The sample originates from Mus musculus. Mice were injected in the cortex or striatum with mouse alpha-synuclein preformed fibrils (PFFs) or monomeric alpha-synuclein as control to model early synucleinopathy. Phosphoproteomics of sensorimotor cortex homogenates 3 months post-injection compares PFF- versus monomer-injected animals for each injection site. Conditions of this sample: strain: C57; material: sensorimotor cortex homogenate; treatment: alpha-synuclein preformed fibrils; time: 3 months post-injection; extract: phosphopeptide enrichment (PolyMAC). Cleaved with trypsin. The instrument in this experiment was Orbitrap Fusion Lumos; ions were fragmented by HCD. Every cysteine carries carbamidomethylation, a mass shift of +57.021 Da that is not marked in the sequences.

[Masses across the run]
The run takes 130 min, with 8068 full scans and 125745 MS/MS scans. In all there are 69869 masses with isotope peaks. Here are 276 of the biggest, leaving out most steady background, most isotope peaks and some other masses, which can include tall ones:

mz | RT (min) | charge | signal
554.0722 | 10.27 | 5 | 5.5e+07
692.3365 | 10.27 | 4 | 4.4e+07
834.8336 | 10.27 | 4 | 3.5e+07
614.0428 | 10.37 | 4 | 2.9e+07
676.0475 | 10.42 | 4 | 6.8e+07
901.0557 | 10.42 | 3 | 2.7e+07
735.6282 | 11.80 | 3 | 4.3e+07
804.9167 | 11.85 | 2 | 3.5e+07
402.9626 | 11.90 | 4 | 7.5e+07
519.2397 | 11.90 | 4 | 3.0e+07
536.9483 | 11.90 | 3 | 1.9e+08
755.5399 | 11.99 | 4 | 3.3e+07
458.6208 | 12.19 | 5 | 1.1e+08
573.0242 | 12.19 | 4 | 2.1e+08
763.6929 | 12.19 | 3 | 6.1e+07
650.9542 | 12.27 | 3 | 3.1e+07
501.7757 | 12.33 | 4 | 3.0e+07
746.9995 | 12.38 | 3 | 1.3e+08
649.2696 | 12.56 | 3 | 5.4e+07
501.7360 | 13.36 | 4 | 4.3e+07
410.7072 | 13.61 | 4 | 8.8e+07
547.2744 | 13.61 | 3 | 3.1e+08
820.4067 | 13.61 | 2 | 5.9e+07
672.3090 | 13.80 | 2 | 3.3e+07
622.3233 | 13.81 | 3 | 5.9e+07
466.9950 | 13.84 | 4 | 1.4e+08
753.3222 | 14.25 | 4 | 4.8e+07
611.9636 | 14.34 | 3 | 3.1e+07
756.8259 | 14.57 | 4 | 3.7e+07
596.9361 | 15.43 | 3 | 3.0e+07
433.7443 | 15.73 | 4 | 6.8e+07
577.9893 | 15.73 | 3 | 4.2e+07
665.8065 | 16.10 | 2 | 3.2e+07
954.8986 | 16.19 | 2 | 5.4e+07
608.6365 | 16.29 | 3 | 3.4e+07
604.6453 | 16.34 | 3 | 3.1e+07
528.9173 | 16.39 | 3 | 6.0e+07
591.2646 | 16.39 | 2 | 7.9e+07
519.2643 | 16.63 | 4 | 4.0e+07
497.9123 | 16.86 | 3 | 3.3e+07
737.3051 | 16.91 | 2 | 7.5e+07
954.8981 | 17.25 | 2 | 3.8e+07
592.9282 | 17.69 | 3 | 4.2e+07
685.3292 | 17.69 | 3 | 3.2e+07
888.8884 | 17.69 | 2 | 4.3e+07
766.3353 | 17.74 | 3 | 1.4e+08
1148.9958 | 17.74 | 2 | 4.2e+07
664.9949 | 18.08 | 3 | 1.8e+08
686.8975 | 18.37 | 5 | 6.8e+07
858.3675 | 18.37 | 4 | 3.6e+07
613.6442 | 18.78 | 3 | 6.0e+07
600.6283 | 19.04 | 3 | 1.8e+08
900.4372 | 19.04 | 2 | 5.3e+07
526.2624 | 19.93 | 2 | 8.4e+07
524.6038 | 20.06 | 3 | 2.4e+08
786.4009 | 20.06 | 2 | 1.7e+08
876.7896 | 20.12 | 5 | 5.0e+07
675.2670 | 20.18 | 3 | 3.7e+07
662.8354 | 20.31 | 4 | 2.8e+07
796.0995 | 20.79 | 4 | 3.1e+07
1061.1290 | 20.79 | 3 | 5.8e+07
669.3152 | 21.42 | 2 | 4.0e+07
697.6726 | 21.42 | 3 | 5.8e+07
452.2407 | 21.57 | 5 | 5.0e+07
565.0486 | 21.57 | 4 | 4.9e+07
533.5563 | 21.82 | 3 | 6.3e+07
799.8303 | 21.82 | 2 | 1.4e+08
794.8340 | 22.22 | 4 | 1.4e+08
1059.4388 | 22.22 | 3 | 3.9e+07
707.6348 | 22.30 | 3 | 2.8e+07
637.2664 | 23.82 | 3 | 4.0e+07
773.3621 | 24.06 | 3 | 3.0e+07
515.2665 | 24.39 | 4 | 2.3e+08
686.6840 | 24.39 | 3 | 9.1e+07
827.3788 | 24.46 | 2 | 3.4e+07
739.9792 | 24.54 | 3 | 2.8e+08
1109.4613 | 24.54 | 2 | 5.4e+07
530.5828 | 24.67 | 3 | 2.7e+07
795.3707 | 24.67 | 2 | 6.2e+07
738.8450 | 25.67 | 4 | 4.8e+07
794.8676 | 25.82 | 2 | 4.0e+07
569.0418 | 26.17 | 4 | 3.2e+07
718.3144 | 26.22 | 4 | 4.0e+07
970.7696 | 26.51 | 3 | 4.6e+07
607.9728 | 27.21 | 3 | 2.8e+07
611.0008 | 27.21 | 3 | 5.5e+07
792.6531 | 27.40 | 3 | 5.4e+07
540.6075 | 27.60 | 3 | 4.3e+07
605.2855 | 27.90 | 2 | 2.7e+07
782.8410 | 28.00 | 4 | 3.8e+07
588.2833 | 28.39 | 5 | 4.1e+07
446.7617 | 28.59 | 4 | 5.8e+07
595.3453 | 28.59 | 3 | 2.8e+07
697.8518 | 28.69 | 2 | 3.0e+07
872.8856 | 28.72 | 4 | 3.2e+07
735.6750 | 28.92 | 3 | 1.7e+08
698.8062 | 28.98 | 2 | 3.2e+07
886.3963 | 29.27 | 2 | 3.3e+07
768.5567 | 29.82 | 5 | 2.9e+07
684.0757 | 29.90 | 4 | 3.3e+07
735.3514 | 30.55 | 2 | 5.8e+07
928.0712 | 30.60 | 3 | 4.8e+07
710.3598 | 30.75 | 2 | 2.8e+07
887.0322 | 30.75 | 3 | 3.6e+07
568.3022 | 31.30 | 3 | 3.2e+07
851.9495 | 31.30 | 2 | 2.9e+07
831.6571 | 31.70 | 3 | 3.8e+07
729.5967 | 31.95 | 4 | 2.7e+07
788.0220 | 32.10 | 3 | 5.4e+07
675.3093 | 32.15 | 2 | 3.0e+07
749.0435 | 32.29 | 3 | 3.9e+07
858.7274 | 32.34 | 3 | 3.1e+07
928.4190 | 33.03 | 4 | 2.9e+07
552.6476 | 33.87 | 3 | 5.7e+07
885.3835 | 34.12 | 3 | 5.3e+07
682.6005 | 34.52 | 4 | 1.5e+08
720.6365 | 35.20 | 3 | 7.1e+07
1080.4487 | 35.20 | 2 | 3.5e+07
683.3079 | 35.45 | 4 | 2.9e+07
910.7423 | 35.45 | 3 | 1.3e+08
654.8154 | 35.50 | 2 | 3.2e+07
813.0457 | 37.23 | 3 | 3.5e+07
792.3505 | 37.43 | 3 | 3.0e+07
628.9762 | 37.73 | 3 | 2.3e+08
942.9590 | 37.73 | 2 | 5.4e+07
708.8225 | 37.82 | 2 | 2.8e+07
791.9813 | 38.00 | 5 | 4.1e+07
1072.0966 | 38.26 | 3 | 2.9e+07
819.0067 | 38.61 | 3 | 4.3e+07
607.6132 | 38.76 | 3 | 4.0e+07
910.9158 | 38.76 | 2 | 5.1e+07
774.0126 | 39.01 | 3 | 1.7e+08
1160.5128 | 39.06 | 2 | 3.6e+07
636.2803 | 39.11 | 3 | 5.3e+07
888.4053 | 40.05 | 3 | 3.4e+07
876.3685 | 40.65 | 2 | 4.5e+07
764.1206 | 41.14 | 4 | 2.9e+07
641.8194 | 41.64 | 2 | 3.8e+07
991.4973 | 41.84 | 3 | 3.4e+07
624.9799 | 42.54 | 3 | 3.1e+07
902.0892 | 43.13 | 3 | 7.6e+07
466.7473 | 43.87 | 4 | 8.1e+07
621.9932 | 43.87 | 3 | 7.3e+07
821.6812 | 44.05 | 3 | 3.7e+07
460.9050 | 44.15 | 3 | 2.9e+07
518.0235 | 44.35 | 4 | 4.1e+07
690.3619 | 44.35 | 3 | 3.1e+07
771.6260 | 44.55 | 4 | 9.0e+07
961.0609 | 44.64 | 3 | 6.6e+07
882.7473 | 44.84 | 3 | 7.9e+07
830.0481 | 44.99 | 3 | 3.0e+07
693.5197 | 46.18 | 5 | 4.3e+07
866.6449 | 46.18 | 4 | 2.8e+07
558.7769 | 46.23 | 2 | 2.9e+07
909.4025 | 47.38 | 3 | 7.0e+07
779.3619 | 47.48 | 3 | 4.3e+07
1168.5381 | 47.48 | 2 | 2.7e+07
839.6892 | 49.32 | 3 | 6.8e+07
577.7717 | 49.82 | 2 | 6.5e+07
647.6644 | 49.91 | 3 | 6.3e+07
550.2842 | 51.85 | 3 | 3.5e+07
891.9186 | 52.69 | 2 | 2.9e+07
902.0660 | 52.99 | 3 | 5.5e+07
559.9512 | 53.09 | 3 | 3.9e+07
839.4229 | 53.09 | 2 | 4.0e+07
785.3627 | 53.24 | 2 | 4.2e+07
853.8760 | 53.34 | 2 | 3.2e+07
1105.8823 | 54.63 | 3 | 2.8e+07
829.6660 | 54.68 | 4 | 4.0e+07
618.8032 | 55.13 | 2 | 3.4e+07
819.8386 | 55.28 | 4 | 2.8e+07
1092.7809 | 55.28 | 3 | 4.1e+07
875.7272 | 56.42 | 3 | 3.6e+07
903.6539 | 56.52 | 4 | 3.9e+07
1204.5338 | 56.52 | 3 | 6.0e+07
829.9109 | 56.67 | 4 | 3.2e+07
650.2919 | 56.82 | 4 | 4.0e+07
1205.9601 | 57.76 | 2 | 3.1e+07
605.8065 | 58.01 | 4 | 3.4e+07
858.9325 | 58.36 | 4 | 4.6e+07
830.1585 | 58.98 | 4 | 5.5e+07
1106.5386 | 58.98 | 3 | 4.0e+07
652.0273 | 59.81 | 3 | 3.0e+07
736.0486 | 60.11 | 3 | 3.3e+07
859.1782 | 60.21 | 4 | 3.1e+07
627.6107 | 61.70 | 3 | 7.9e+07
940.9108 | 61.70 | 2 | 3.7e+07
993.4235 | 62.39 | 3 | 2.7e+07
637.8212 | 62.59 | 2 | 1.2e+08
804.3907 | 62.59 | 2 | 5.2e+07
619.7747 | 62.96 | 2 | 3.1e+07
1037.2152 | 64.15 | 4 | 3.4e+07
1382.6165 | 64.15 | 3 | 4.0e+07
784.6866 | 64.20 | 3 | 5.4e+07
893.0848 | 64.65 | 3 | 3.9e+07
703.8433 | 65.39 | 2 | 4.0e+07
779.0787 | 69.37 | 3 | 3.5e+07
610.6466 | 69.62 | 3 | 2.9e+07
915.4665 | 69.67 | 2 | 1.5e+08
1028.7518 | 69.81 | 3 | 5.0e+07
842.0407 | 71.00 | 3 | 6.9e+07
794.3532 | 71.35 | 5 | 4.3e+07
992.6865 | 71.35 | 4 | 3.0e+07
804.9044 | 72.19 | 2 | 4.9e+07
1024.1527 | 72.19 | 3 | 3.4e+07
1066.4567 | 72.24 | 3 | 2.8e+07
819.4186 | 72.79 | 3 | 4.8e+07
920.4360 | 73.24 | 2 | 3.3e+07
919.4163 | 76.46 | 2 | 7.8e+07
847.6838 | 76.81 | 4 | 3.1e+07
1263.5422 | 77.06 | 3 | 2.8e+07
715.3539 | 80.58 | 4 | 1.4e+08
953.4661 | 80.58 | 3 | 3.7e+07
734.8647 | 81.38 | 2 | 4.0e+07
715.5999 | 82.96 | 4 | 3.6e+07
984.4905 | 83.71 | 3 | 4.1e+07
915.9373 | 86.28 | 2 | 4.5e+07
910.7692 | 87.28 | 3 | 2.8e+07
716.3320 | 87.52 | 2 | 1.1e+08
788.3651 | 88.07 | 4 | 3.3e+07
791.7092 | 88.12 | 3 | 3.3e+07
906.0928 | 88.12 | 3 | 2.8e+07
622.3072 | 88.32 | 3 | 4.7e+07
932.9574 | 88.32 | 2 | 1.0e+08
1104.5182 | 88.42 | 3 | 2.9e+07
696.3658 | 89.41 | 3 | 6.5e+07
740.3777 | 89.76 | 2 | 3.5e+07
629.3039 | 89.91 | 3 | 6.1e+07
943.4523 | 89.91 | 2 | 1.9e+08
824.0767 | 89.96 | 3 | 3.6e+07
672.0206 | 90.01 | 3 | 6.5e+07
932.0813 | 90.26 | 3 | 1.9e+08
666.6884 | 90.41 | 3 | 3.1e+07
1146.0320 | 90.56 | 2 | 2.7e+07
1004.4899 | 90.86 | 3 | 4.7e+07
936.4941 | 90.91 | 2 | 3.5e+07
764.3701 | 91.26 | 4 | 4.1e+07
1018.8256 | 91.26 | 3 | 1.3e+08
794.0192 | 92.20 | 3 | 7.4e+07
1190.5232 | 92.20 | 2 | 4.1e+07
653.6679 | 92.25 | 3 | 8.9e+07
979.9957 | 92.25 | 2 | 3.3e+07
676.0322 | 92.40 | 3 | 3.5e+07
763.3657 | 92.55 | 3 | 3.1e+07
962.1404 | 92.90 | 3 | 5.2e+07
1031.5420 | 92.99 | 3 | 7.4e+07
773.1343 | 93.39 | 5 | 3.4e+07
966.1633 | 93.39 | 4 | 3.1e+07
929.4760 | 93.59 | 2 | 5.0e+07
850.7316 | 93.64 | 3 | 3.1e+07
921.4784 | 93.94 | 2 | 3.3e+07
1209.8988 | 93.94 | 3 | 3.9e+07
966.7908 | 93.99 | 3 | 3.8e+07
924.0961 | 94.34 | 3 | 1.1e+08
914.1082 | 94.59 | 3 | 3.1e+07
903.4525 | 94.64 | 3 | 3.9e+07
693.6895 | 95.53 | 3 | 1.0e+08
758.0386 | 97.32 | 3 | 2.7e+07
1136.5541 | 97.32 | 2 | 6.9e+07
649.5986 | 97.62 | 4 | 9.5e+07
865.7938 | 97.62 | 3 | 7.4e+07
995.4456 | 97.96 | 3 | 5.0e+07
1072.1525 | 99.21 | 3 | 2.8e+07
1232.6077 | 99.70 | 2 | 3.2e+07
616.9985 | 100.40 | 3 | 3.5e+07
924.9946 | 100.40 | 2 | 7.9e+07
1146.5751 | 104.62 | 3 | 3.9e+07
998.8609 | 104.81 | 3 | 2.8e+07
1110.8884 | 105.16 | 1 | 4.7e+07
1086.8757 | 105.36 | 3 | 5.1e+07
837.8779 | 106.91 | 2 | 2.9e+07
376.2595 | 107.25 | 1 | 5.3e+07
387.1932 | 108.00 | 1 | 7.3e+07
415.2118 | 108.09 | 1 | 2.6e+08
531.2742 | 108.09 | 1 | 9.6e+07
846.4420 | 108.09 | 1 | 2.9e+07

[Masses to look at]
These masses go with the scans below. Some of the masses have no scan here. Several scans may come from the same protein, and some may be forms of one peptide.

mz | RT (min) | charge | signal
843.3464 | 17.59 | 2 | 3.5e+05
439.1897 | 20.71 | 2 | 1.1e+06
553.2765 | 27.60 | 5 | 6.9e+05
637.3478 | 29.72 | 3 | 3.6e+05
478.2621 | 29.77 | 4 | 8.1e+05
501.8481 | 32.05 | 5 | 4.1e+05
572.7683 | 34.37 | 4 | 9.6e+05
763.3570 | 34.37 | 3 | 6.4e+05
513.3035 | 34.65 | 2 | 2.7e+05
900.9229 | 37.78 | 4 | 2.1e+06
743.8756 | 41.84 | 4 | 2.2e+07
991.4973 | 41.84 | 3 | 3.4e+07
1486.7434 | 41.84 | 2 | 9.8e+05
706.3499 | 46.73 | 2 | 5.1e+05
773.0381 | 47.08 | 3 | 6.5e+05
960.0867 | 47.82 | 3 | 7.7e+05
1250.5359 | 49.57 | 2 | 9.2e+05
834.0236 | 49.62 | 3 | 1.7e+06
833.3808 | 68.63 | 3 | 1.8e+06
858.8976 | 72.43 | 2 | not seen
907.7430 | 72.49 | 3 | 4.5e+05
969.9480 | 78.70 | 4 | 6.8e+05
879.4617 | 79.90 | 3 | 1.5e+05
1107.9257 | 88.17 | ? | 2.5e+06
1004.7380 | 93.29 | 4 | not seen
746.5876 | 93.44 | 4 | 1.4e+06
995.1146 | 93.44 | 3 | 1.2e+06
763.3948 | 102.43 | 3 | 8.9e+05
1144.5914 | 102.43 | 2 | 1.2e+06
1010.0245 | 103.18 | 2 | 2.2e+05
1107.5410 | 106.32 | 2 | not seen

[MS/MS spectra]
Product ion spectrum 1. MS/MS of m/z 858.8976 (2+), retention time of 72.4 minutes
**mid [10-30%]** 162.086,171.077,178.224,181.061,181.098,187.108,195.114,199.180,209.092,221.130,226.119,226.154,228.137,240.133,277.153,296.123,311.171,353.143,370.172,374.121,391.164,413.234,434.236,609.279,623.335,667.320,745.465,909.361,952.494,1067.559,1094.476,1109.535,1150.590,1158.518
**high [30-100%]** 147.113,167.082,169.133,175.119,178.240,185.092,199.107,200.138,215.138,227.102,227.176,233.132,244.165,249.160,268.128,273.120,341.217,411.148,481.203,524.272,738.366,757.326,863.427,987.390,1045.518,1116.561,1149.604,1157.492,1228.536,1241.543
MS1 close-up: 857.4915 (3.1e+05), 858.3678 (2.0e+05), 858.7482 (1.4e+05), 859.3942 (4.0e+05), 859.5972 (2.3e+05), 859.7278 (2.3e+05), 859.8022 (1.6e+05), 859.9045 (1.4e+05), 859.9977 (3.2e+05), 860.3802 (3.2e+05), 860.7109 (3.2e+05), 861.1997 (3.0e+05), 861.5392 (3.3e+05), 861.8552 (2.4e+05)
Match: LLMMAGIDDCYTSAR
Confidence: 80%
Alternative assignments: another sequence or form, 20%
Ions assigned: y1 = 175.119; a2 = 199.180; b2 = 227.176; y4 = 434.236; y6 = 757.326; y8 = 987.390; y10 = 1157.492; y11 = 1228.536

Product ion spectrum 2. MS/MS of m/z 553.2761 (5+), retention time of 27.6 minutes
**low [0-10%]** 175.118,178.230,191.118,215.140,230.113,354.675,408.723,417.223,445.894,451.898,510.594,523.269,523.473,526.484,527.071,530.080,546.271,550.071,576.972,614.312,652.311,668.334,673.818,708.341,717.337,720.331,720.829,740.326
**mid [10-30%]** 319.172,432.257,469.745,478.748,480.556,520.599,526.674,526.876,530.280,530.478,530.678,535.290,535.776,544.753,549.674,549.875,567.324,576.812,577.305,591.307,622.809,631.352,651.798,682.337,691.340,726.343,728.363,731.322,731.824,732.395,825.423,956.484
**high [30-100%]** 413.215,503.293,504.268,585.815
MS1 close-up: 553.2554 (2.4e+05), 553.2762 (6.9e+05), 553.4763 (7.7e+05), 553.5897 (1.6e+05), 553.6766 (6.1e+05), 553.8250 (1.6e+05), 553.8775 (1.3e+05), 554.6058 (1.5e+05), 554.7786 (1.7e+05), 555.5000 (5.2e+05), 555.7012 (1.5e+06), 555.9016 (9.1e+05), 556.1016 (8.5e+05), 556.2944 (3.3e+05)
Match: EKDRQS[Phospho]PLHGNHITISHTQAIGSR
Confidence: 99%
Alternative assignments: none
Ions assigned: y1 = 175.118; y3 = 319.172; y4 = 432.257; y9-H2O^2+ = 469.745; y9^2+ = 478.748; y5 = 503.293; y10^2+ = 535.290; parent-H2O^5+ = 549.674; parent-NH3^5+ = 549.875; parent-NH3^5+ 13C = 550.071; y11-H2O^2+ = 576.812; y16^3+ = 576.972; y11-NH3^2+ = 577.305; y11^2+ = 585.815; b11-H3PO4^2+ = 622.809; y6 = 631.352; b12-H3PO4^2+ = 691.340; b12-H2O^2+ = 731.322; b12-H2O^2+ 13C = 731.824; y7 = 732.395; b12^2+ = 740.326; y9 = 956.484

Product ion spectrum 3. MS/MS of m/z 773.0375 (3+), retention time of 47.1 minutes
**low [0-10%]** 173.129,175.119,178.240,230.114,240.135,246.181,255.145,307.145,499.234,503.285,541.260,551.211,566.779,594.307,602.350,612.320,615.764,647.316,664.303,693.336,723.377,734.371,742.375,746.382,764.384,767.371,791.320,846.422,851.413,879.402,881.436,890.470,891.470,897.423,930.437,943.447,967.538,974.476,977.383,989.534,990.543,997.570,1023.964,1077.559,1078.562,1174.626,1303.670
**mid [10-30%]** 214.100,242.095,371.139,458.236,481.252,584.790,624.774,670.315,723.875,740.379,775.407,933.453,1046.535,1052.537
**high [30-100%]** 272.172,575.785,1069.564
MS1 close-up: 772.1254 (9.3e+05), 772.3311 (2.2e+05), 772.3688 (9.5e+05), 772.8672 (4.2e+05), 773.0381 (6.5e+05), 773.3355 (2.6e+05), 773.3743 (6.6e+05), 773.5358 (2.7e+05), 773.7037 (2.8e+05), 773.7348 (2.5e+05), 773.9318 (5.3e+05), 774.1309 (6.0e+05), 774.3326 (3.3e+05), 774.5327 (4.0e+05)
Match: RSEGALQVLDPGSRT[Phospho]PDGEPR
Confidence: 75%
Alternative assignments: RSEGALQVLDPGS[Phospho]RTPDGEPR, 15%
Ions assigned for the first candidate: y1 = 175.119; y2-NH3 = 255.145; y2 = 272.172; y4 = 458.236; y11-H3PO4^2+ = 575.785; b12^2+ = 612.320; y11-H2O^2+ = 615.764; y11^2+ = 624.774; y6 = 670.315; parent-H3PO4^3+ = 740.379; b15-H3PO4^2+ = 775.407; b17^2+ = 930.437; b19-H3PO4^2+ = 974.476; b10-NH3 = 1052.537; b10 = 1069.564

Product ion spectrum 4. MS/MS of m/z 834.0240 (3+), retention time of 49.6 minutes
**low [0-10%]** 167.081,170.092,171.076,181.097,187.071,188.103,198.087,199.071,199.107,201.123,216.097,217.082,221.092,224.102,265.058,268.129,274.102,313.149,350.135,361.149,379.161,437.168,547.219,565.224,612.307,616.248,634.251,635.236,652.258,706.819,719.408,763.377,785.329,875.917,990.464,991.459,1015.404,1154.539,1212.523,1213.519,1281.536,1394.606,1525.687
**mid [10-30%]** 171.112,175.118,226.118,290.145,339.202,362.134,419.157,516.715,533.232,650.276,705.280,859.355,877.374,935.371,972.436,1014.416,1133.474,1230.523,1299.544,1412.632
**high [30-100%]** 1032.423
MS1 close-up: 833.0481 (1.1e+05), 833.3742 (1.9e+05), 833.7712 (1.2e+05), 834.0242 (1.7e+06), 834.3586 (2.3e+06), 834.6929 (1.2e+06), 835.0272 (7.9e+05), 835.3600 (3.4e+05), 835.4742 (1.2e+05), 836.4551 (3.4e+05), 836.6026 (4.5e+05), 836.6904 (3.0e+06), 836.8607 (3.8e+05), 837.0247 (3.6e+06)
Match: QSYGESPQLLS[Phospho]PTPTEGDQDDR
Confidence: 99%
Alternative assignments: none
Ions assigned: PT-CO internal = 171.112; y1 = 175.118; PT-H2O internal = 181.097; GE internal = 187.071; a2 = 188.103; b2-H2O = 198.087; b2-NH3 = 199.071; PT internal = 199.107; b2 = 216.097; ES internal = 217.082; YG internal = 221.092; PQ internal = 226.118; S[Phospho]P internal = 265.058; GES internal = 274.102; y2 = 290.145; SPQ internal = 313.149; PQL internal = 339.202; YGE internal = 350.135; b3-H2O = 361.149; b3-NH3 = 362.134; b3 = 379.161; b4-NH3 = 419.157; SYGE internal = 437.168; y9^2+ = 516.715; y4 = 533.232; b5-H2O = 547.219; b5 = 565.224; b6-H2O = 634.251; b6-NH3 = 635.236; y12-H3PO4^2+ = 650.276; b6 = 652.258; y6 = 705.280; y13-H3PO4^2+ = 706.819; b8-H2O = 859.355; y16-H3PO4^2+ = 875.917; b8 = 877.374; y8 = 935.371; b9-H2O = 972.436; y9-H2O = 1014.416; y9-NH3 = 1015.404; y9 = 1032.423; y10 = 1133.474; y11-H2O = 1212.523; y11-H2O 13C = 1213.519; y11 = 1230.523; y12-H3PO4 = 1299.544; y13-H3PO4 = 1412.632

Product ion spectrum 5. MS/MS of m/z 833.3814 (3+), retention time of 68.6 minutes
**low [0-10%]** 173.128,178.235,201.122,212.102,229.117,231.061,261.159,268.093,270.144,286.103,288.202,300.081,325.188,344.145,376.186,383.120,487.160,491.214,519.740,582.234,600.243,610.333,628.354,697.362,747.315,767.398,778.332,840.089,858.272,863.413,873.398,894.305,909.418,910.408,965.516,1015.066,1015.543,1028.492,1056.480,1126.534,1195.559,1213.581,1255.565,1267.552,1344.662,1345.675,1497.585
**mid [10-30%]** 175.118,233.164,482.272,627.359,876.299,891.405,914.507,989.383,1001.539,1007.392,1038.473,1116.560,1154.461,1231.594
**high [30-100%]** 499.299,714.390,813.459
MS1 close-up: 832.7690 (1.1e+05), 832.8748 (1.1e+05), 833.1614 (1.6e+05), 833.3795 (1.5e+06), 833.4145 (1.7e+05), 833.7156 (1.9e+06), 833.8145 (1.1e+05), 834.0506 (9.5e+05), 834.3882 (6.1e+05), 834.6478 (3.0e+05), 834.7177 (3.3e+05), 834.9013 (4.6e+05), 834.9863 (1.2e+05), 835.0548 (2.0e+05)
Match: KYSS[Phospho]CSTIFLDDSTVSQPNLR
Confidence: 40%
Alternative assignments: KYS[Phospho]SCSTIFLDDSTVSQPNLR, 35%; KYSSCS[Phospho]TIFLDDSTVSQPNLR, 15%
Ions assigned for the first candidate: TV-CO internal = 173.128; y1 = 175.118; TV internal = 201.122; PN internal = 212.102; LD internal = 229.117; DD internal = 231.061; IF-CO internal = 233.164; IF internal = 261.159; y2 = 288.202; PNL internal = 325.188; LDD internal = 344.145; FLD internal = 376.186; y4-NH3 = 482.272; FLDD internal = 491.214; y4 = 499.299; y5-NH3 = 610.333; y5 = 627.359; y6-NH3 = 697.362; y6 = 714.390; y7 = 813.459; b7-H2O = 876.299; b7 = 894.305; b8-H3PO4 = 909.418; y8 = 914.507; b8-H2O = 989.383; y9 = 1001.539; b8 = 1007.392; b9-H3PO4 = 1056.480; y10 = 1116.560; b9 = 1154.461; y11-H2O = 1213.581; y11 = 1231.594; b10 = 1267.552

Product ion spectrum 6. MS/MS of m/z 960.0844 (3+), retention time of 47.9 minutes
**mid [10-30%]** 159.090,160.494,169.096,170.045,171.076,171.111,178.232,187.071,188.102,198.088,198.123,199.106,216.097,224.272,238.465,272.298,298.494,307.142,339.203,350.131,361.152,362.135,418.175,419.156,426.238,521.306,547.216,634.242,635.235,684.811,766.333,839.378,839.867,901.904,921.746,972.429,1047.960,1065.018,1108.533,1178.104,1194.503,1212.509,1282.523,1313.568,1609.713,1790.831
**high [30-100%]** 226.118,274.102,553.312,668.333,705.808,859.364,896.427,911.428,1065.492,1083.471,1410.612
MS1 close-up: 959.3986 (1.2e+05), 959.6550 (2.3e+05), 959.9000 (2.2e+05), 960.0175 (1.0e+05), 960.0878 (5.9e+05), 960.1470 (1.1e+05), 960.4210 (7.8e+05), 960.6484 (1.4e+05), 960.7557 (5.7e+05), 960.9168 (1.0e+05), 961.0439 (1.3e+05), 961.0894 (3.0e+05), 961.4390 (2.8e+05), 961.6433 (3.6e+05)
Relative to scan 4, the neutral mass is about 378.18 Da heavier. Shared peaks include scan 4's b2. Moved by the same mass: scan 4's y1 to 553.312 (y4 here), y2 to 668.333 (y5 here), y4 to 911.428 (y7 here), y6 to 1083.471 (y9 here), y8 to 1313.568 (y11 here).
Match: QSYGESPQLLS[Phospho]PTPTEGDQDDRSYK
Confidence: 70%
Alternative assignments: QSYGESPQLLSPT[Phospho]PTEGDQDDRSYK, 30%
Ions assigned for the first candidate: GE internal = 187.071; a2 = 188.102; b2-H2O = 198.088; PQ-CO internal = 198.123; y3^2+ = 199.106; b2 = 216.097; PQ internal = 226.118; GES internal = 274.102; PQL internal = 339.203; b3-H2O = 361.152; b3-NH3 = 362.135; b4-H2O = 418.175; b4-NH3 = 419.156; b5-H2O = 547.216; y4 = 553.312; b6-H2O = 634.242; b6-NH3 = 635.235; y5 = 668.333; y12^2+ = 705.808; y6-NH3 = 766.333; y15-H3PO4^2+ = 839.378; b8-H2O = 859.364; y7 = 911.428; b9-H2O = 972.429; y19-H3PO4^2+ = 1065.018; y18^2+ = 1065.492; y9 = 1083.471; y20-H3PO4^2+ = 1108.533; y10-H2O = 1194.503; y10 = 1212.509; y11 = 1313.568; y12 = 1410.612; y16-H3PO4 = 1790.831

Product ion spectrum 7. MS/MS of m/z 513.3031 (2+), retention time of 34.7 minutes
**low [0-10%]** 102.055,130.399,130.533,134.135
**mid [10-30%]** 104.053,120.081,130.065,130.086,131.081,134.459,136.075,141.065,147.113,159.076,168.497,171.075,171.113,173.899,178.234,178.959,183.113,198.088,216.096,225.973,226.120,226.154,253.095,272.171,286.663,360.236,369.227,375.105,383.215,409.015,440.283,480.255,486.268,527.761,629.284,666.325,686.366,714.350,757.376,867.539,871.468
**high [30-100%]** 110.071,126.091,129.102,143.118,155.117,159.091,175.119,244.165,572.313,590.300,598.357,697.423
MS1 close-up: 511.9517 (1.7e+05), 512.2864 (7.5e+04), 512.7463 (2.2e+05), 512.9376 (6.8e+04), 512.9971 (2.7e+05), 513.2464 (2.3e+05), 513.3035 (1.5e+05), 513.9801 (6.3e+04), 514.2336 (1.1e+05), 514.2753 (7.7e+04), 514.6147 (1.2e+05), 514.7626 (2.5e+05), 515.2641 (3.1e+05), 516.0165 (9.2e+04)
Match: GTGIVSAPVPK
Confidence: 99%
Alternative assignments: none
Ions assigned: y1-H2O = 129.102; y1-NH3 = 130.086; a2 = 131.081; b2-H2O = 141.065; y1 = 147.113; b2 = 159.076; b3-H2O = 198.088; b3 = 216.096; y2-H2O = 226.154; y2 = 244.165; y4 = 440.283; y6 = 598.357; y7 = 697.423

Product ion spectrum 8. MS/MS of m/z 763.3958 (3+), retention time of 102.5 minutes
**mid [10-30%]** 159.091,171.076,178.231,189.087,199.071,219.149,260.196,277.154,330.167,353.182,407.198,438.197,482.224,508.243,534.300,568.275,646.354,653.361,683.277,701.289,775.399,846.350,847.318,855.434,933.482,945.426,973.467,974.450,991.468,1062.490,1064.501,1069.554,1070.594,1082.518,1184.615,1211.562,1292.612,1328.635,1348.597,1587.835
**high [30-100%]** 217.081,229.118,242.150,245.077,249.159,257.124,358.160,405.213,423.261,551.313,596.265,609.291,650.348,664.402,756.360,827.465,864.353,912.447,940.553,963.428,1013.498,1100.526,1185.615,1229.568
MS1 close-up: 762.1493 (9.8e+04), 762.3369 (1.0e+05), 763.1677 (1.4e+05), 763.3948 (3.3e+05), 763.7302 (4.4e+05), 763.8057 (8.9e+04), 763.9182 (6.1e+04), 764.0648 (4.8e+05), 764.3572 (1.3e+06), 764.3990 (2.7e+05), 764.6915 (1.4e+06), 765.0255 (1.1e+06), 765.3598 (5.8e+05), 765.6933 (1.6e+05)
Match: YLQQLESEIDELYIQYIK
Confidence: 99%
Alternative assignments: none
Ions assigned: a2 = 249.159; y2 = 260.196; b2 = 277.154; LES internal = 330.167; EID internal = 358.160; b3 = 405.213; y3 = 423.261; y4 = 551.313; YIQY internal = 568.275; b5 = 646.354; y5 = 664.402; b6 = 775.399; y6 = 827.465; y15-H2O^2+ = 933.482; y7 = 940.553; b8-H2O = 973.467; b8-NH3 = 974.450; b8 = 991.468; y9 = 1184.615; y9 13C = 1185.615
Probably co-isolated: WGEAGAEYVVESTGVFTTMEK [z=3] - y3 = 407.198; y4 = 508.243; y5 = 609.291; b7 = 701.289; y6 = 756.360; b8 = 864.353; y8 = 912.447; y9 = 1013.498; b10 = 1062.490; y10 = 1100.526; y11 = 1229.568; y12 = 1328.635

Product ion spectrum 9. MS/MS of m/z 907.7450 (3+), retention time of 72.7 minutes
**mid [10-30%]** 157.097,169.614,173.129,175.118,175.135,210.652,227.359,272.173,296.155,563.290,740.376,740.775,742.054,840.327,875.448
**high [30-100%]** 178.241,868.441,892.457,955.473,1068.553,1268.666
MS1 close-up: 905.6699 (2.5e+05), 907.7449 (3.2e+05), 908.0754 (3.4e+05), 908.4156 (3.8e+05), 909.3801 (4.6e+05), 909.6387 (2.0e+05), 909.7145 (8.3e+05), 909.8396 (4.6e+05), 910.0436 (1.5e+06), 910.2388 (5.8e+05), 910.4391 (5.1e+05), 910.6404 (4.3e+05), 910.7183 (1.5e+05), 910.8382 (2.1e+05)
Match: SPCGS[Phospho]PGQSPPTGYSILSPAHFSGPR
Confidence: 40%
Alternative assignments: SPCGSPGQS[Phospho]PPTGYSILSPAHFSGPR, 25%; S[Phospho]PCGSPGQSPPTGYSILSPAHFSGPR, 20%
Ions assigned for the first candidate: a2 = 157.097; y1 = 175.118; y2 = 272.173; y5 = 563.290; b9-H3PO4 = 840.327; y8 = 868.441; y17^2+ = 892.457; y9 = 955.473; y10 = 1068.553; y12 = 1268.666

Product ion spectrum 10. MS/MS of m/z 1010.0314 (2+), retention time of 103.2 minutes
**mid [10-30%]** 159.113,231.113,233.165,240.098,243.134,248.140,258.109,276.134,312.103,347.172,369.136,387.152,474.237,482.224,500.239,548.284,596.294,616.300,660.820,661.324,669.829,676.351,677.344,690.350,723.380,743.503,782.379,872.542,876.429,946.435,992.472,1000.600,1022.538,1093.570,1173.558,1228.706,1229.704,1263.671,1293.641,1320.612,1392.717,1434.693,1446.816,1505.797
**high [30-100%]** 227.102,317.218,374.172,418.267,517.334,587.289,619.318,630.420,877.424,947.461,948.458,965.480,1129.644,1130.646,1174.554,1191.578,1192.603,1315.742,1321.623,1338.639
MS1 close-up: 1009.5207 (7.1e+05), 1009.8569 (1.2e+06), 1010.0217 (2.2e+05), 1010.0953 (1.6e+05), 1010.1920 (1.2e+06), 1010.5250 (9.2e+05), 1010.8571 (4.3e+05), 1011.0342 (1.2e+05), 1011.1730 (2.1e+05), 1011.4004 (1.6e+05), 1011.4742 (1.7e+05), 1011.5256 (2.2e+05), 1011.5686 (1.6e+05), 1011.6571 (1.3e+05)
Match: EEGVVLEAVAWLAGGTVYR
Confidence: 90%
Alternative assignments: none
Ions assigned: y7 = 723.380; y9 = 1022.538; y10 = 1093.570; y12 = 1263.671; y13 = 1392.717; y14 = 1505.797
Probably co-isolated: QFAPIHAEAPEFIEMSVEQEILVTGIK [z=3] - b2 = 276.134; y3 = 317.218; y5 = 517.334; y8 = 872.542; b9 = 965.480; y9 = 1000.600; y10 = 1129.644; b11 = 1191.578; y11 = 1228.706; y12 = 1315.742; b12 = 1338.639

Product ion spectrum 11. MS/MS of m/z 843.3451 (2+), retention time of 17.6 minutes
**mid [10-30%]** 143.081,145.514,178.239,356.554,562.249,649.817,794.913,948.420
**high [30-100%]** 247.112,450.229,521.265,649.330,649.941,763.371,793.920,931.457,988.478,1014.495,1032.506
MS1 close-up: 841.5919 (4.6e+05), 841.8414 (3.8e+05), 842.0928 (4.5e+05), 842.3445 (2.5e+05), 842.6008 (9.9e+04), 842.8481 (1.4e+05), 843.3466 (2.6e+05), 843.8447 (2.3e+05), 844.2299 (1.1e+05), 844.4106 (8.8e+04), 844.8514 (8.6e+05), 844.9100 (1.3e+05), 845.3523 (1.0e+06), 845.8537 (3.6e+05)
Match: TS[Phospho]TSVTS[Phospho]VNQASTSR
Confidence: 30%
Alternative assignments: TSTS[Phospho]VTS[Phospho]VNQASTSR, 30%; TST[Phospho]SVTS[Phospho]VNQASTSR, 15%; T[Phospho]STSVTS[Phospho]VNQASTSR, 10%; another sequence or form, 15%
Ions assigned for the first candidate: y4 = 450.229; y5 = 521.265; y6 = 649.330; y7 = 763.371; y9-H3PO4 = 931.457; y10-H3PO4 = 1032.506

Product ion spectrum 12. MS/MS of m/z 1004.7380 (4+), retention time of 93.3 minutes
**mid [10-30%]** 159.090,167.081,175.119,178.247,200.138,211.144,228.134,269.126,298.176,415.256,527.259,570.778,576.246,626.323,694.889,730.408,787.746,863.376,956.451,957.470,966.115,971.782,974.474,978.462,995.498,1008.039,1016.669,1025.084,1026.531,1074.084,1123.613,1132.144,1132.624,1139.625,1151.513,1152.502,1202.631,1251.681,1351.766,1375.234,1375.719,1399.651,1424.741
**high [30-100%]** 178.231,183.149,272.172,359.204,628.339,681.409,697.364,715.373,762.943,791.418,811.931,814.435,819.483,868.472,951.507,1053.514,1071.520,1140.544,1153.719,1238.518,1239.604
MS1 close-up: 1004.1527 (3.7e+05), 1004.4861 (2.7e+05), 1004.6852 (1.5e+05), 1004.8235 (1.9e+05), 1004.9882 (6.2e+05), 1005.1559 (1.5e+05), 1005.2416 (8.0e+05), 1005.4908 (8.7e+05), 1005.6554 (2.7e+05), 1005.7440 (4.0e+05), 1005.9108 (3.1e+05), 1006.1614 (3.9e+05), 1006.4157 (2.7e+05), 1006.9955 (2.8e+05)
Match: RLS[Phospho]LQLPILHHAYLPSIGGVDASCVS[Phospho]PCVSPTASPR
Confidence: 95%
Alternative assignments: none
Ions assigned: y1 = 175.119; LP-CO internal = 183.149; LP internal = 211.144; IGG internal = 228.134; y2 = 272.172; LPS internal = 298.176; y3 = 359.204; y10-H2O^2+ = 527.259; y11-H3PO4^2+ = 570.778; y6 = 628.339; b12-H3PO4^2+ = 681.409; b11^2+ = 694.889; y7-H2O = 697.364; y7 = 715.373; b12^2+ = 730.408; b13-H3PO4^2+ = 762.943; b21^3+ = 787.746; b6 = 791.418; b13^2+ = 811.931; y8 = 814.435; b14-H3PO4^2+ = 819.483; b14^2+ = 868.472; b16-H2O^2+ = 951.507; y9-H2O = 956.451; y9 = 974.474; b17-H2O^2+ = 1008.039; b9-H3PO4 = 1016.669; b19-H3PO4^2+ = 1025.084; y10-H2O = 1053.514; y10 = 1071.520; b19^2+ = 1074.084; b20^2+ = 1123.613; b21-H3PO4^2+ = 1132.144; y11-H3PO4 = 1140.544; b10-H3PO4 = 1153.719; y11 = 1238.518; y12-H3PO4 = 1239.604; b10 = 1251.681; y13-H3PO4 = 1399.651

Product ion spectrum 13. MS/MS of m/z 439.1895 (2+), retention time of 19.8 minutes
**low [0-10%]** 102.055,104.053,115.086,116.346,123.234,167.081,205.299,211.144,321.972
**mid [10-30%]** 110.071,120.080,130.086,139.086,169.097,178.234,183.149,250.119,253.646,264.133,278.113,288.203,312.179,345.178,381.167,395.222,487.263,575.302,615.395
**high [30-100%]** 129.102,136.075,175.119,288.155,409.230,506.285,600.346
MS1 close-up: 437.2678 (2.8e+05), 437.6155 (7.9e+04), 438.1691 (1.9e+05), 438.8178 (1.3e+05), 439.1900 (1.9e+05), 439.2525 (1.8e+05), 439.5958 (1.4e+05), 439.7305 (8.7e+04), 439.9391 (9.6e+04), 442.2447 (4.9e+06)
Match: GFS[Phospho]PPHR
Confidence: 90%
Alternative assignments: none
Ions assigned: immonium H = 110.071; immonium F = 120.080; y1 = 175.119; y4^2+ = 253.646; y5-H3PO4^2+ = 288.155; y2 = 312.179; y3 = 409.230; y4 = 506.285; y5-H3PO4 = 575.302

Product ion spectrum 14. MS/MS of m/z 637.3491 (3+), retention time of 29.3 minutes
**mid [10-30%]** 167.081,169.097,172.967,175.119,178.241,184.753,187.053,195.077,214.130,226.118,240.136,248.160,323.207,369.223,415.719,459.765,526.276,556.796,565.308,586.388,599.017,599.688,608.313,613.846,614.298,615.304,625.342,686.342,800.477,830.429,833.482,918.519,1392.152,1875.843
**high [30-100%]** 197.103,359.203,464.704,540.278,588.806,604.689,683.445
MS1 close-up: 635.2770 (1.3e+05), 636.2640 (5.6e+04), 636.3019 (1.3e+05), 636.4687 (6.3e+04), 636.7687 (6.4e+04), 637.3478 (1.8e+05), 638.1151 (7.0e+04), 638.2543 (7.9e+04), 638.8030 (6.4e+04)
Match: GRPPAEKLS[Phospho]PNPPKLTK
Confidence: 99%
Alternative assignments: none
Ions assigned: b2-NH3 = 197.103; b2 = 214.130; b5^2+ = 240.136; y2 = 248.160; PPK internal = 323.207; b9-H3PO4^2+ = 459.765; b11-H3PO4^2+ = 565.308; y5 = 586.388; parent-H3PO4^3+ = 604.689; b6 = 608.313; b12-H3PO4^2+ = 613.846; b11^2+ = 614.298; y6 = 683.445; b16-H3PO4^2+ = 833.482; b9-H3PO4 = 918.519

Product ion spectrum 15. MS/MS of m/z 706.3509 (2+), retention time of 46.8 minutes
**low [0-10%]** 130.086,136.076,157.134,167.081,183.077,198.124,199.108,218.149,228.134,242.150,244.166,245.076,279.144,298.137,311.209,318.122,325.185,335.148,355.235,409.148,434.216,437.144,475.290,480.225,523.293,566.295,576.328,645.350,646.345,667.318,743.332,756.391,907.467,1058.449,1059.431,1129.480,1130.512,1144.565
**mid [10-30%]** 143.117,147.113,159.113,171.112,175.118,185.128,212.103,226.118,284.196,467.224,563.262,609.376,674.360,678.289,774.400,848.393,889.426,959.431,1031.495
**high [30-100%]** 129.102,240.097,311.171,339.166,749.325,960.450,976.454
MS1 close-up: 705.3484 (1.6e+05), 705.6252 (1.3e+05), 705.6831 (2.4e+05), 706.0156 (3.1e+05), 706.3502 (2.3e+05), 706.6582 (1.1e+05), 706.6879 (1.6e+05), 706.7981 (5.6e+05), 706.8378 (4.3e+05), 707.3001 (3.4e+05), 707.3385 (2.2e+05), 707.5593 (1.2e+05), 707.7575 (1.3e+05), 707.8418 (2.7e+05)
Match: not identified

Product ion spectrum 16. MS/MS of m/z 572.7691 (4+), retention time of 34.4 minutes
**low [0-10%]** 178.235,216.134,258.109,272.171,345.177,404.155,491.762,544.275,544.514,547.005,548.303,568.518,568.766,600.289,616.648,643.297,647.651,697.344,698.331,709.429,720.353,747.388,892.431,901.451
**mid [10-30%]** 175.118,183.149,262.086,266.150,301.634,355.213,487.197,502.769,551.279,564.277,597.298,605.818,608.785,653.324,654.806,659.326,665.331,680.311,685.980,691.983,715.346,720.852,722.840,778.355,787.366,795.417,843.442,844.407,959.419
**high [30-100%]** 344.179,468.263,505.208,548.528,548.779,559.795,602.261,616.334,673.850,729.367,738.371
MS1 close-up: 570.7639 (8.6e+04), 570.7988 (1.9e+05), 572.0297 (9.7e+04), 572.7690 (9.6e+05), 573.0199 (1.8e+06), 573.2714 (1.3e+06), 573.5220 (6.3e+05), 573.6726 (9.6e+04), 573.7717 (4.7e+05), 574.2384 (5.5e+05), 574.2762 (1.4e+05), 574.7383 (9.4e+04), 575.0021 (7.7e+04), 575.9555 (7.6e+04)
Match: TCKDPIEDINS[Phospho]PEHIQRR
Confidence: 99%
Alternative assignments: none
Ions assigned: y1 = 175.118; b2 = 262.086; b5^2+ = 301.634; y5^2+ = 355.213; y7^2+ = 468.263; b4-H2O = 487.197; y8-H3PO4^2+ = 502.769; b4 = 505.208; y9-H3PO4^2+ = 559.795; parent-NH3^4+ = 568.518; parent-NH3^4+ 13C = 568.766; b5 = 602.261; y9^2+ = 608.785; y10-H3PO4^2+ = 616.334; y10^2+ = 665.331; y11-H3PO4^2+ = 673.850; y5 = 709.429; b6 = 715.346; y11^2+ = 722.840; y12-H3PO4^2+ = 738.371; y12-H2O^2+ = 778.355; y12^2+ = 787.366; y14-H3PO4^2+ = 843.442; y14^2+ = 892.431; b8 = 959.419

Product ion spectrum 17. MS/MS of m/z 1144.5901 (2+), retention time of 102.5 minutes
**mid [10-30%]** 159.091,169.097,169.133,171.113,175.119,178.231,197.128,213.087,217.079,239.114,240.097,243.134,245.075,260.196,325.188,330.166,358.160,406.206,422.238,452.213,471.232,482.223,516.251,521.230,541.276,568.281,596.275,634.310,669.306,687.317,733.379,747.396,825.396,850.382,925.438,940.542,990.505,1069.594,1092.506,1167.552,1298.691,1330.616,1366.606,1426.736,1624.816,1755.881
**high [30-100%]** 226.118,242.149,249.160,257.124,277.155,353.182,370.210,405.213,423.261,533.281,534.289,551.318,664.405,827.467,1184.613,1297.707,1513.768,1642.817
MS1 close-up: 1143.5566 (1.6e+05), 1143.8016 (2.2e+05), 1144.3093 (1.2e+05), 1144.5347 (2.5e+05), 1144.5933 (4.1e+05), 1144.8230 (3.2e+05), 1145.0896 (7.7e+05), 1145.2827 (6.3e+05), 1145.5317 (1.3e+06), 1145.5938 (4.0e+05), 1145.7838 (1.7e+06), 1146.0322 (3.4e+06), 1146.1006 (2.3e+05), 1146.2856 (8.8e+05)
The same neutral mass as scan 8, in a different charge state and at about the same time. The peaks in common include scan 8's b3, y2, y3, y4, y5, y6, y7 and y9.
Match: YLQQLESEIDELYIQYIK
Confidence: 99%
Alternative assignments: none
Ions assigned: LQ internal = 242.149; LE internal = 243.134; DE internal = 245.075; a2 = 249.160; QQ internal = 257.124; y2 = 260.196; b2 = 277.155; LES internal = 330.166; EID internal = 358.160; LQQ internal = 370.210; b3 = 405.213; y3 = 423.261; b4-NH3 = 516.251; b4 = 533.281; y4-NH3 = 534.289; y4 = 551.318; y5 = 664.405; y6 = 827.467; y7 = 940.542; y8 = 1069.594; y9 = 1184.613; y10 = 1297.707; b11-H2O = 1330.616; y11 = 1426.736; y12 = 1513.768; y13-H2O = 1624.816; y13 = 1642.817; y14 = 1755.881

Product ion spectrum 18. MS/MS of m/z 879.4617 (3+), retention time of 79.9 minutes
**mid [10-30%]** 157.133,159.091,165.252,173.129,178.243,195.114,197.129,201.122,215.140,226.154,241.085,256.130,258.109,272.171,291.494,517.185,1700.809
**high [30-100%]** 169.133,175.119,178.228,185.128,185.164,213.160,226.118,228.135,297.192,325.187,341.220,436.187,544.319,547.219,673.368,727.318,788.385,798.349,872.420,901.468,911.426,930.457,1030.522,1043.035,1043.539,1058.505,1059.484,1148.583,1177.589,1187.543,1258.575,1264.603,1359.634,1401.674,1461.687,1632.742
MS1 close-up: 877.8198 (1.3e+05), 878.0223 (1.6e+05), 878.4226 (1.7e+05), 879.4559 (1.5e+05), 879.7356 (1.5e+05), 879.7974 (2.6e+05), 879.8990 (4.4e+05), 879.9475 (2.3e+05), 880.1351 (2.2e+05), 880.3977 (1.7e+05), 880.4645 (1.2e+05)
Match: AGPVQVLIVKDDHSFELDEAALNR
Confidence: 99%
Alternative assignments: none
Ions assigned: y1 = 175.119; b3 = 226.118; a4 = 297.192; b4 = 325.187; QVL internal = 341.220; y5 = 544.319; y6 = 673.368; y7 = 788.385; y8 = 901.468; y9 = 1030.522; y18^2+ = 1043.035; y18^2+ 13C = 1043.539; y10 = 1177.589; y11 = 1264.603; y12 = 1401.674
Probably co-isolated: LALTTAEFLAYQCEK [z=2] - b2 = 185.128; y3 = 436.187; y6 = 798.349; y7 = 911.426; y9 = 1187.543; y10 = 1258.575

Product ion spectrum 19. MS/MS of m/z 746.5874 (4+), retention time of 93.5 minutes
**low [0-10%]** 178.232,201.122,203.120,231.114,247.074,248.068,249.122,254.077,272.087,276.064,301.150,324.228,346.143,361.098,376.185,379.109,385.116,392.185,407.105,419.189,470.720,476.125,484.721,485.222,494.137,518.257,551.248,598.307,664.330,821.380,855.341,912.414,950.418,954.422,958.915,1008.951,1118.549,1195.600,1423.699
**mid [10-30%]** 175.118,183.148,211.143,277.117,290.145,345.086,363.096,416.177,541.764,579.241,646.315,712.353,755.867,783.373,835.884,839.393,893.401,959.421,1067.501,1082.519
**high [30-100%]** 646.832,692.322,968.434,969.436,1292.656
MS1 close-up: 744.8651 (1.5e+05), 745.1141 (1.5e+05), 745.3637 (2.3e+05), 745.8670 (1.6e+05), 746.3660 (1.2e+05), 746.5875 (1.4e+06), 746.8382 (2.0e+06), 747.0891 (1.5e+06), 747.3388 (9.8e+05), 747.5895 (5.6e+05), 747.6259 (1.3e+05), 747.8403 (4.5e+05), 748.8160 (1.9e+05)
Match: DGKDYIFEVMDCSMPLIGEHQVEDR
Confidence: 99%
Alternative assignments: none
Ions assigned: y1 = 175.118; PL-CO internal = 183.148; VM-CO internal = 203.120; PL internal = 211.143; VM internal = 231.114; MD internal = 247.074; CS internal = 248.068; FE-CO internal = 249.122; DC internal = 276.064; FE internal = 277.117; y2 = 290.145; b3 = 301.150; PLI internal = 324.228; DCS-H2O internal = 345.086; VMD internal = 346.143; CSM-H2O internal = 361.098; DCS internal = 363.096; FEV internal = 376.185; CSM internal = 379.109; MDC internal = 407.105; b4 = 416.177; y3 = 419.189; b8^2+ = 484.721; y8^2+ = 485.222; MDCS internal = 494.137; y4 = 518.257; y9^2+ = 541.764; a5 = 551.248; b5 = 579.241; y10^2+ = 598.307; y5 = 646.315; y11^2+ = 646.832; a6 = 664.330; b6 = 692.322; y12^2+ = 712.353; y13^2+ = 755.867; y6 = 783.373; b7-H2O = 821.380; y14^2+ = 835.884; b7 = 839.393; y15^2+ = 893.401; y7 = 912.414; b8-H2O = 950.418; y16^2+ = 958.915; y16^2+ 13C = 959.421; b8 = 968.434; y8 = 969.436; b9 = 1067.501; y9 = 1082.519; y10 = 1195.600; y11 = 1292.656; y12 = 1423.699

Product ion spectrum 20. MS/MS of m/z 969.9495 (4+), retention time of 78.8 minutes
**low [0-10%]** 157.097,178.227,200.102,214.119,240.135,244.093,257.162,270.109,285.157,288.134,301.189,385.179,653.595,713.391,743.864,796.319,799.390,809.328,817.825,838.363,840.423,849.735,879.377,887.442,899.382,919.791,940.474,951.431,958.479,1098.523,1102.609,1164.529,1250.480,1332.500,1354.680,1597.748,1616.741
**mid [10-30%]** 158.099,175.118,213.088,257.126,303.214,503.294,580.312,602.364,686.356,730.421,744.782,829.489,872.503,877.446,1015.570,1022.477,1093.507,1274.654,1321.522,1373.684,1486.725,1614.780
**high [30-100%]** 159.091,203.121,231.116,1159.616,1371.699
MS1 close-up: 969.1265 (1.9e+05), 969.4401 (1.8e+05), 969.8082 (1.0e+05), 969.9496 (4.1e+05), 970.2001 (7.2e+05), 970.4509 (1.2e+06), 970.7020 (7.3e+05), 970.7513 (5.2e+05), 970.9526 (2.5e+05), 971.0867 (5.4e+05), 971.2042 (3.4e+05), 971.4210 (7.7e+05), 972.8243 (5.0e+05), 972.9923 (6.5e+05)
Match: MVVGGAQAGDSGTYHCTAAEWIQDPDGSWVQVAEKR
Confidence: 90%
Alternative assignments: none
Ions assigned: VG internal = 157.097; immonium W = 159.091; y1 = 175.118; AQ internal = 200.102; a2 = 203.121; DP internal = 213.088; VGG internal = 214.119; b2 = 231.116; QD internal = 244.093; GAQ internal = 257.126; PDG internal = 270.109; VGGA internal = 285.157; y2 = 303.214; y4 = 503.294; y10^2+ = 580.312; y5 = 602.364; y12^2+ = 686.356; y6-NH3 = 713.391; y6 = 730.421; y13^2+ = 743.864; y14-NH3^2+ = 799.390; y7 = 829.489; y8 = 1015.570; y9 = 1102.609; y10 = 1159.616; y11 = 1274.654; y12-NH3 = 1354.680; y12 = 1371.699; y13 = 1486.725; y14-NH3 = 1597.748; y14 = 1614.780

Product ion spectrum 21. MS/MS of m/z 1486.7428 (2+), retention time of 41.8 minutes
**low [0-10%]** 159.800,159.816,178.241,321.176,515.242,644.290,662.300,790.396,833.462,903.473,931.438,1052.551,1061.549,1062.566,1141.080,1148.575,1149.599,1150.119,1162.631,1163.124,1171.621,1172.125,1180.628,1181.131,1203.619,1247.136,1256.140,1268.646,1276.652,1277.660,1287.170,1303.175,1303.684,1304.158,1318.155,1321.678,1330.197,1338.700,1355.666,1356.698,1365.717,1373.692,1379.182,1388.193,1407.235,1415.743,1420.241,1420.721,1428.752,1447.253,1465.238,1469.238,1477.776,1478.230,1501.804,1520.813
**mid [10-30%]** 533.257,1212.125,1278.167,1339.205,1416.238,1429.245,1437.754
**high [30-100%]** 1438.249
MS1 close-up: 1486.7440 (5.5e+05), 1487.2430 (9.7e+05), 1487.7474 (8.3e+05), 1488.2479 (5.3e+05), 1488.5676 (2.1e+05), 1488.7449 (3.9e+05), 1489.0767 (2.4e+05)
Match: TPALS[Phospho]PQRPLTTQQPQSGTLKEPDSSK
Confidence: 85%
Alternative assignments: T[Phospho]PALSPQRPLTTQQPQSGTLKEPDSSK, 15%
Ions assigned for the first candidate: y3 = 321.176; y5-H2O = 515.242; y5 = 533.257; y6-H2O = 644.290; y6 = 662.300; y7 = 790.396; b8-H3PO4 = 833.462; y8 = 903.473; b8 = 931.438; y10 = 1061.549; y11 = 1148.575; b22-H3PO4^2+ = 1171.621; b22-H3PO4^2+ 13C = 1172.125; y22-NH3^2+ = 1203.619; y22^2+ = 1212.125; y12 = 1276.652; b24-H3PO4^2+ = 1277.660; b24-H3PO4^2+ 13C = 1278.167; y24-H3PO4^2+ = 1303.175; y24-H3PO4^2+ 13C = 1303.684; b24-NH3^2+ = 1318.155; y25-H3PO4^2+ = 1338.700; y25-H3PO4^2+ 13C = 1339.205; y13-H2O = 1355.666; y13 = 1373.692; y25-NH3^2+ = 1379.182; parent-H3PO4^2+ = 1437.754; parent-NH3^2+ = 1478.230; b14-H3PO4 = 1501.804

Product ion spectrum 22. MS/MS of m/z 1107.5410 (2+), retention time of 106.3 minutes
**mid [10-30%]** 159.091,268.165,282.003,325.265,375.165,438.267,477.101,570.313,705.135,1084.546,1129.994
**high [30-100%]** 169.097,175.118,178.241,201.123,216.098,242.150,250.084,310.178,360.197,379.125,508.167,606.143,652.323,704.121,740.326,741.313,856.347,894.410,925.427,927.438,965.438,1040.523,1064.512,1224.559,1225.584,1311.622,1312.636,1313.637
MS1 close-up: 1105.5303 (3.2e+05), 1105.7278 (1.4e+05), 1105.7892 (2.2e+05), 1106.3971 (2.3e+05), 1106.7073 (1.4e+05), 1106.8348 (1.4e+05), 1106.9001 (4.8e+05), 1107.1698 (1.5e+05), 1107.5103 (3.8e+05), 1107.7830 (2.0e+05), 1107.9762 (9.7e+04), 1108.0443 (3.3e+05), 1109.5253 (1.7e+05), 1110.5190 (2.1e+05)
Match: unknown

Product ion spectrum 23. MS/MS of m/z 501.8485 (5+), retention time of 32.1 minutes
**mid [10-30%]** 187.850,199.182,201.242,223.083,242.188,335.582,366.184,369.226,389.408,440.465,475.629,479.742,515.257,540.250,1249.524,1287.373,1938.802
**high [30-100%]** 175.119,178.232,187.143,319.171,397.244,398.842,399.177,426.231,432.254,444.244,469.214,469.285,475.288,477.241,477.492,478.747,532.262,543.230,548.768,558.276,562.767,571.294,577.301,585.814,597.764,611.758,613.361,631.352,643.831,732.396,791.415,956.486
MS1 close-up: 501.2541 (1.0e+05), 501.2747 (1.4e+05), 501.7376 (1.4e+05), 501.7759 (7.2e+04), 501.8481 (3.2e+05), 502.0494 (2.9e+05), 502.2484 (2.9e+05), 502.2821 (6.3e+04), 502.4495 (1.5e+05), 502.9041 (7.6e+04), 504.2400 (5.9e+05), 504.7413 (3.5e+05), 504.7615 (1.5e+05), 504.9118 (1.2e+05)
Relative to scan 2, the neutral mass is about 257.14 Da lighter. The peaks in common include that scan's y1, y3, y4, y6, y7, y9, y9^2+ and y11^2+. Shifted by that mass, divided by the ion's charge: scan 2's b12^2+ to 611.758 (b10^2+ here).
Match: DRQS[Phospho]PLHGNHITISHTQAIGSR
Confidence: 90%
Alternative assignments: none
Ions assigned: y1 = 175.119; y3 = 319.171; y8-H2O^2+ = 426.231; y4 = 432.254; b4-H3PO4 = 469.214; y9^2+ = 478.747; b9^2+ = 543.230; b10-H3PO4^2+ = 562.767; y11-NH3^2+ = 577.301; y11^2+ = 585.814; b10^2+ = 611.758; y6 = 631.352; y7 = 732.396; y9 = 956.486

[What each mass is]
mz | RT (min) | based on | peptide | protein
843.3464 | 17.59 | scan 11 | TS[Phospho]TSVTS[Phospho]VNQASTSR (site uncertain) | Gabbr2
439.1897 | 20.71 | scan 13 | GFS[Phospho]PPHR | Ppp3cb
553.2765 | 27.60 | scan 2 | EKDRQS[Phospho]PLHGNHITISHTQAIGSR | Glcci1
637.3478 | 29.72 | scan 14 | GRPPAEKLS[Phospho]PNPPKLTK | Smarca2
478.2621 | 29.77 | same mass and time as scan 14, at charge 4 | GRPPAEKLS[Phospho]PNPPKLTK | Smarca2
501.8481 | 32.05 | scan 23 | DRQS[Phospho]PLHGNHITISHTQAIGSR | Glcci1
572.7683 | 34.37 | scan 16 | TCKDPIEDINS[Phospho]PEHIQRR | Gabbr2
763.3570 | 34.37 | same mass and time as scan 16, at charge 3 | TCKDPIEDINS[Phospho]PEHIQRR | Gabbr2
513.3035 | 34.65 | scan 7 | GTGIVSAPVPK | Rps2
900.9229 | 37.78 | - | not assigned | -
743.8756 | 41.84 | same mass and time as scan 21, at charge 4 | TPALS[Phospho]PQRPLTTQQPQSGTLKEPDSSK (site uncertain) | Syn2
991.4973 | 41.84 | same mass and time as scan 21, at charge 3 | TPALS[Phospho]PQRPLTTQQPQSGTLKEPDSSK (site uncertain) | Syn2
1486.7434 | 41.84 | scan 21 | TPALS[Phospho]PQRPLTTQQPQSGTLKEPDSSK (site uncertain) | Syn2
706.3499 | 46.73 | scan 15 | not assigned | -
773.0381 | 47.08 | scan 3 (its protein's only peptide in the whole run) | RSEGALQVLDPGSRT[Phospho]PDGEPR (site uncertain) | Kank3 (rests on one peptide)
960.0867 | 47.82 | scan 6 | QSYGESPQLLS[Phospho]PTPTEGDQDDRSYK (site uncertain) | Ablim2 (or a close relative)
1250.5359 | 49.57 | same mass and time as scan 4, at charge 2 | QSYGESPQLLS[Phospho]PTPTEGDQDDR | Ablim2 (or a close relative)
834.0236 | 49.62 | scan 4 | QSYGESPQLLS[Phospho]PTPTEGDQDDR | Ablim2 (or a close relative)
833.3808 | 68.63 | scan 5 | KYSS[Phospho]CSTIFLDDSTVSQPNLR (site uncertain) | Ccnyl1
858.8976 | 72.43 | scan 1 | LLMMAGIDDCYTSAR (uncertain) | Rps2, if the peptide is right
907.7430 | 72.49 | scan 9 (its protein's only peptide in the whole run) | SPCGS[Phospho]PGQSPPTGYSILSPAHFSGPR (site uncertain) | Heca (rests on one peptide)
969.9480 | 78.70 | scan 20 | MVVGGAQAGDSGTYHCTAAEWIQDPDGSWVQVAEKR | Igsf8
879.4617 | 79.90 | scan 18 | AGPVQVLIVKDDHSFELDEAALNR | Atl1
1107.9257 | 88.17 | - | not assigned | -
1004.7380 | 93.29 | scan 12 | RLS[Phospho]LQLPILHHAYLPSIGGVDASCVS[Phospho]PCVSPTASPR | Gabbr2
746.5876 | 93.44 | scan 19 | DGKDYIFEVMDCSMPLIGEHQVEDR | Syn2
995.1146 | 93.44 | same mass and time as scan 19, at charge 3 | DGKDYIFEVMDCSMPLIGEHQVEDR | Syn2
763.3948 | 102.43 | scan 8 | YLQQLESEIDELYIQYIK | Atl1
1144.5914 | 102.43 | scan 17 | YLQQLESEIDELYIQYIK | Atl1
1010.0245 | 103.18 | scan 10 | EEGVVLEAVAWLAGGTVYR | Igsf8
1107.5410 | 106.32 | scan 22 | not assigned | -

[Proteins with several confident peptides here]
- Scans 2 and 23: 2 peptides of Glucocorticoid-induced transcript 1 protein (Glcci1, Q8K3I9). These scans cover residues 243-266 of its 537 residues.
- Scans 4 and 6: 2 peptides of Isoform 4 of Actin-binding LIM protein 2 (Ablim2, Q8BL65-4). These scans cover residues 346-370 of its 617 residues. Each could also come from a close relative.
- Scans 8, 17 and 18: 2 peptides of Atlastin-1 (Atl1, Q8BH66). These scans cover residues 32-55 and 417-434 of its 558 residues.
- Scans 10 and 20: 2 peptides of Immunoglobulin superfamily member 8 (Igsf8, Q8R366). These scans cover residues 253-288 and 434-452 of its 611 residues.
- Scans 11, 12 and 16: 3 peptides of Gamma-aminobutyric acid type B receptor subunit 2 (Gabbr2, Q80T41). These scans cover residues 772-786 and 873-925 of its 940 residues.
- Scans 19 and 21: 2 peptides of Synapsin-2 (Syn2, Q64332). These scans cover residues 380-404 and 422-448 of its 586 residues.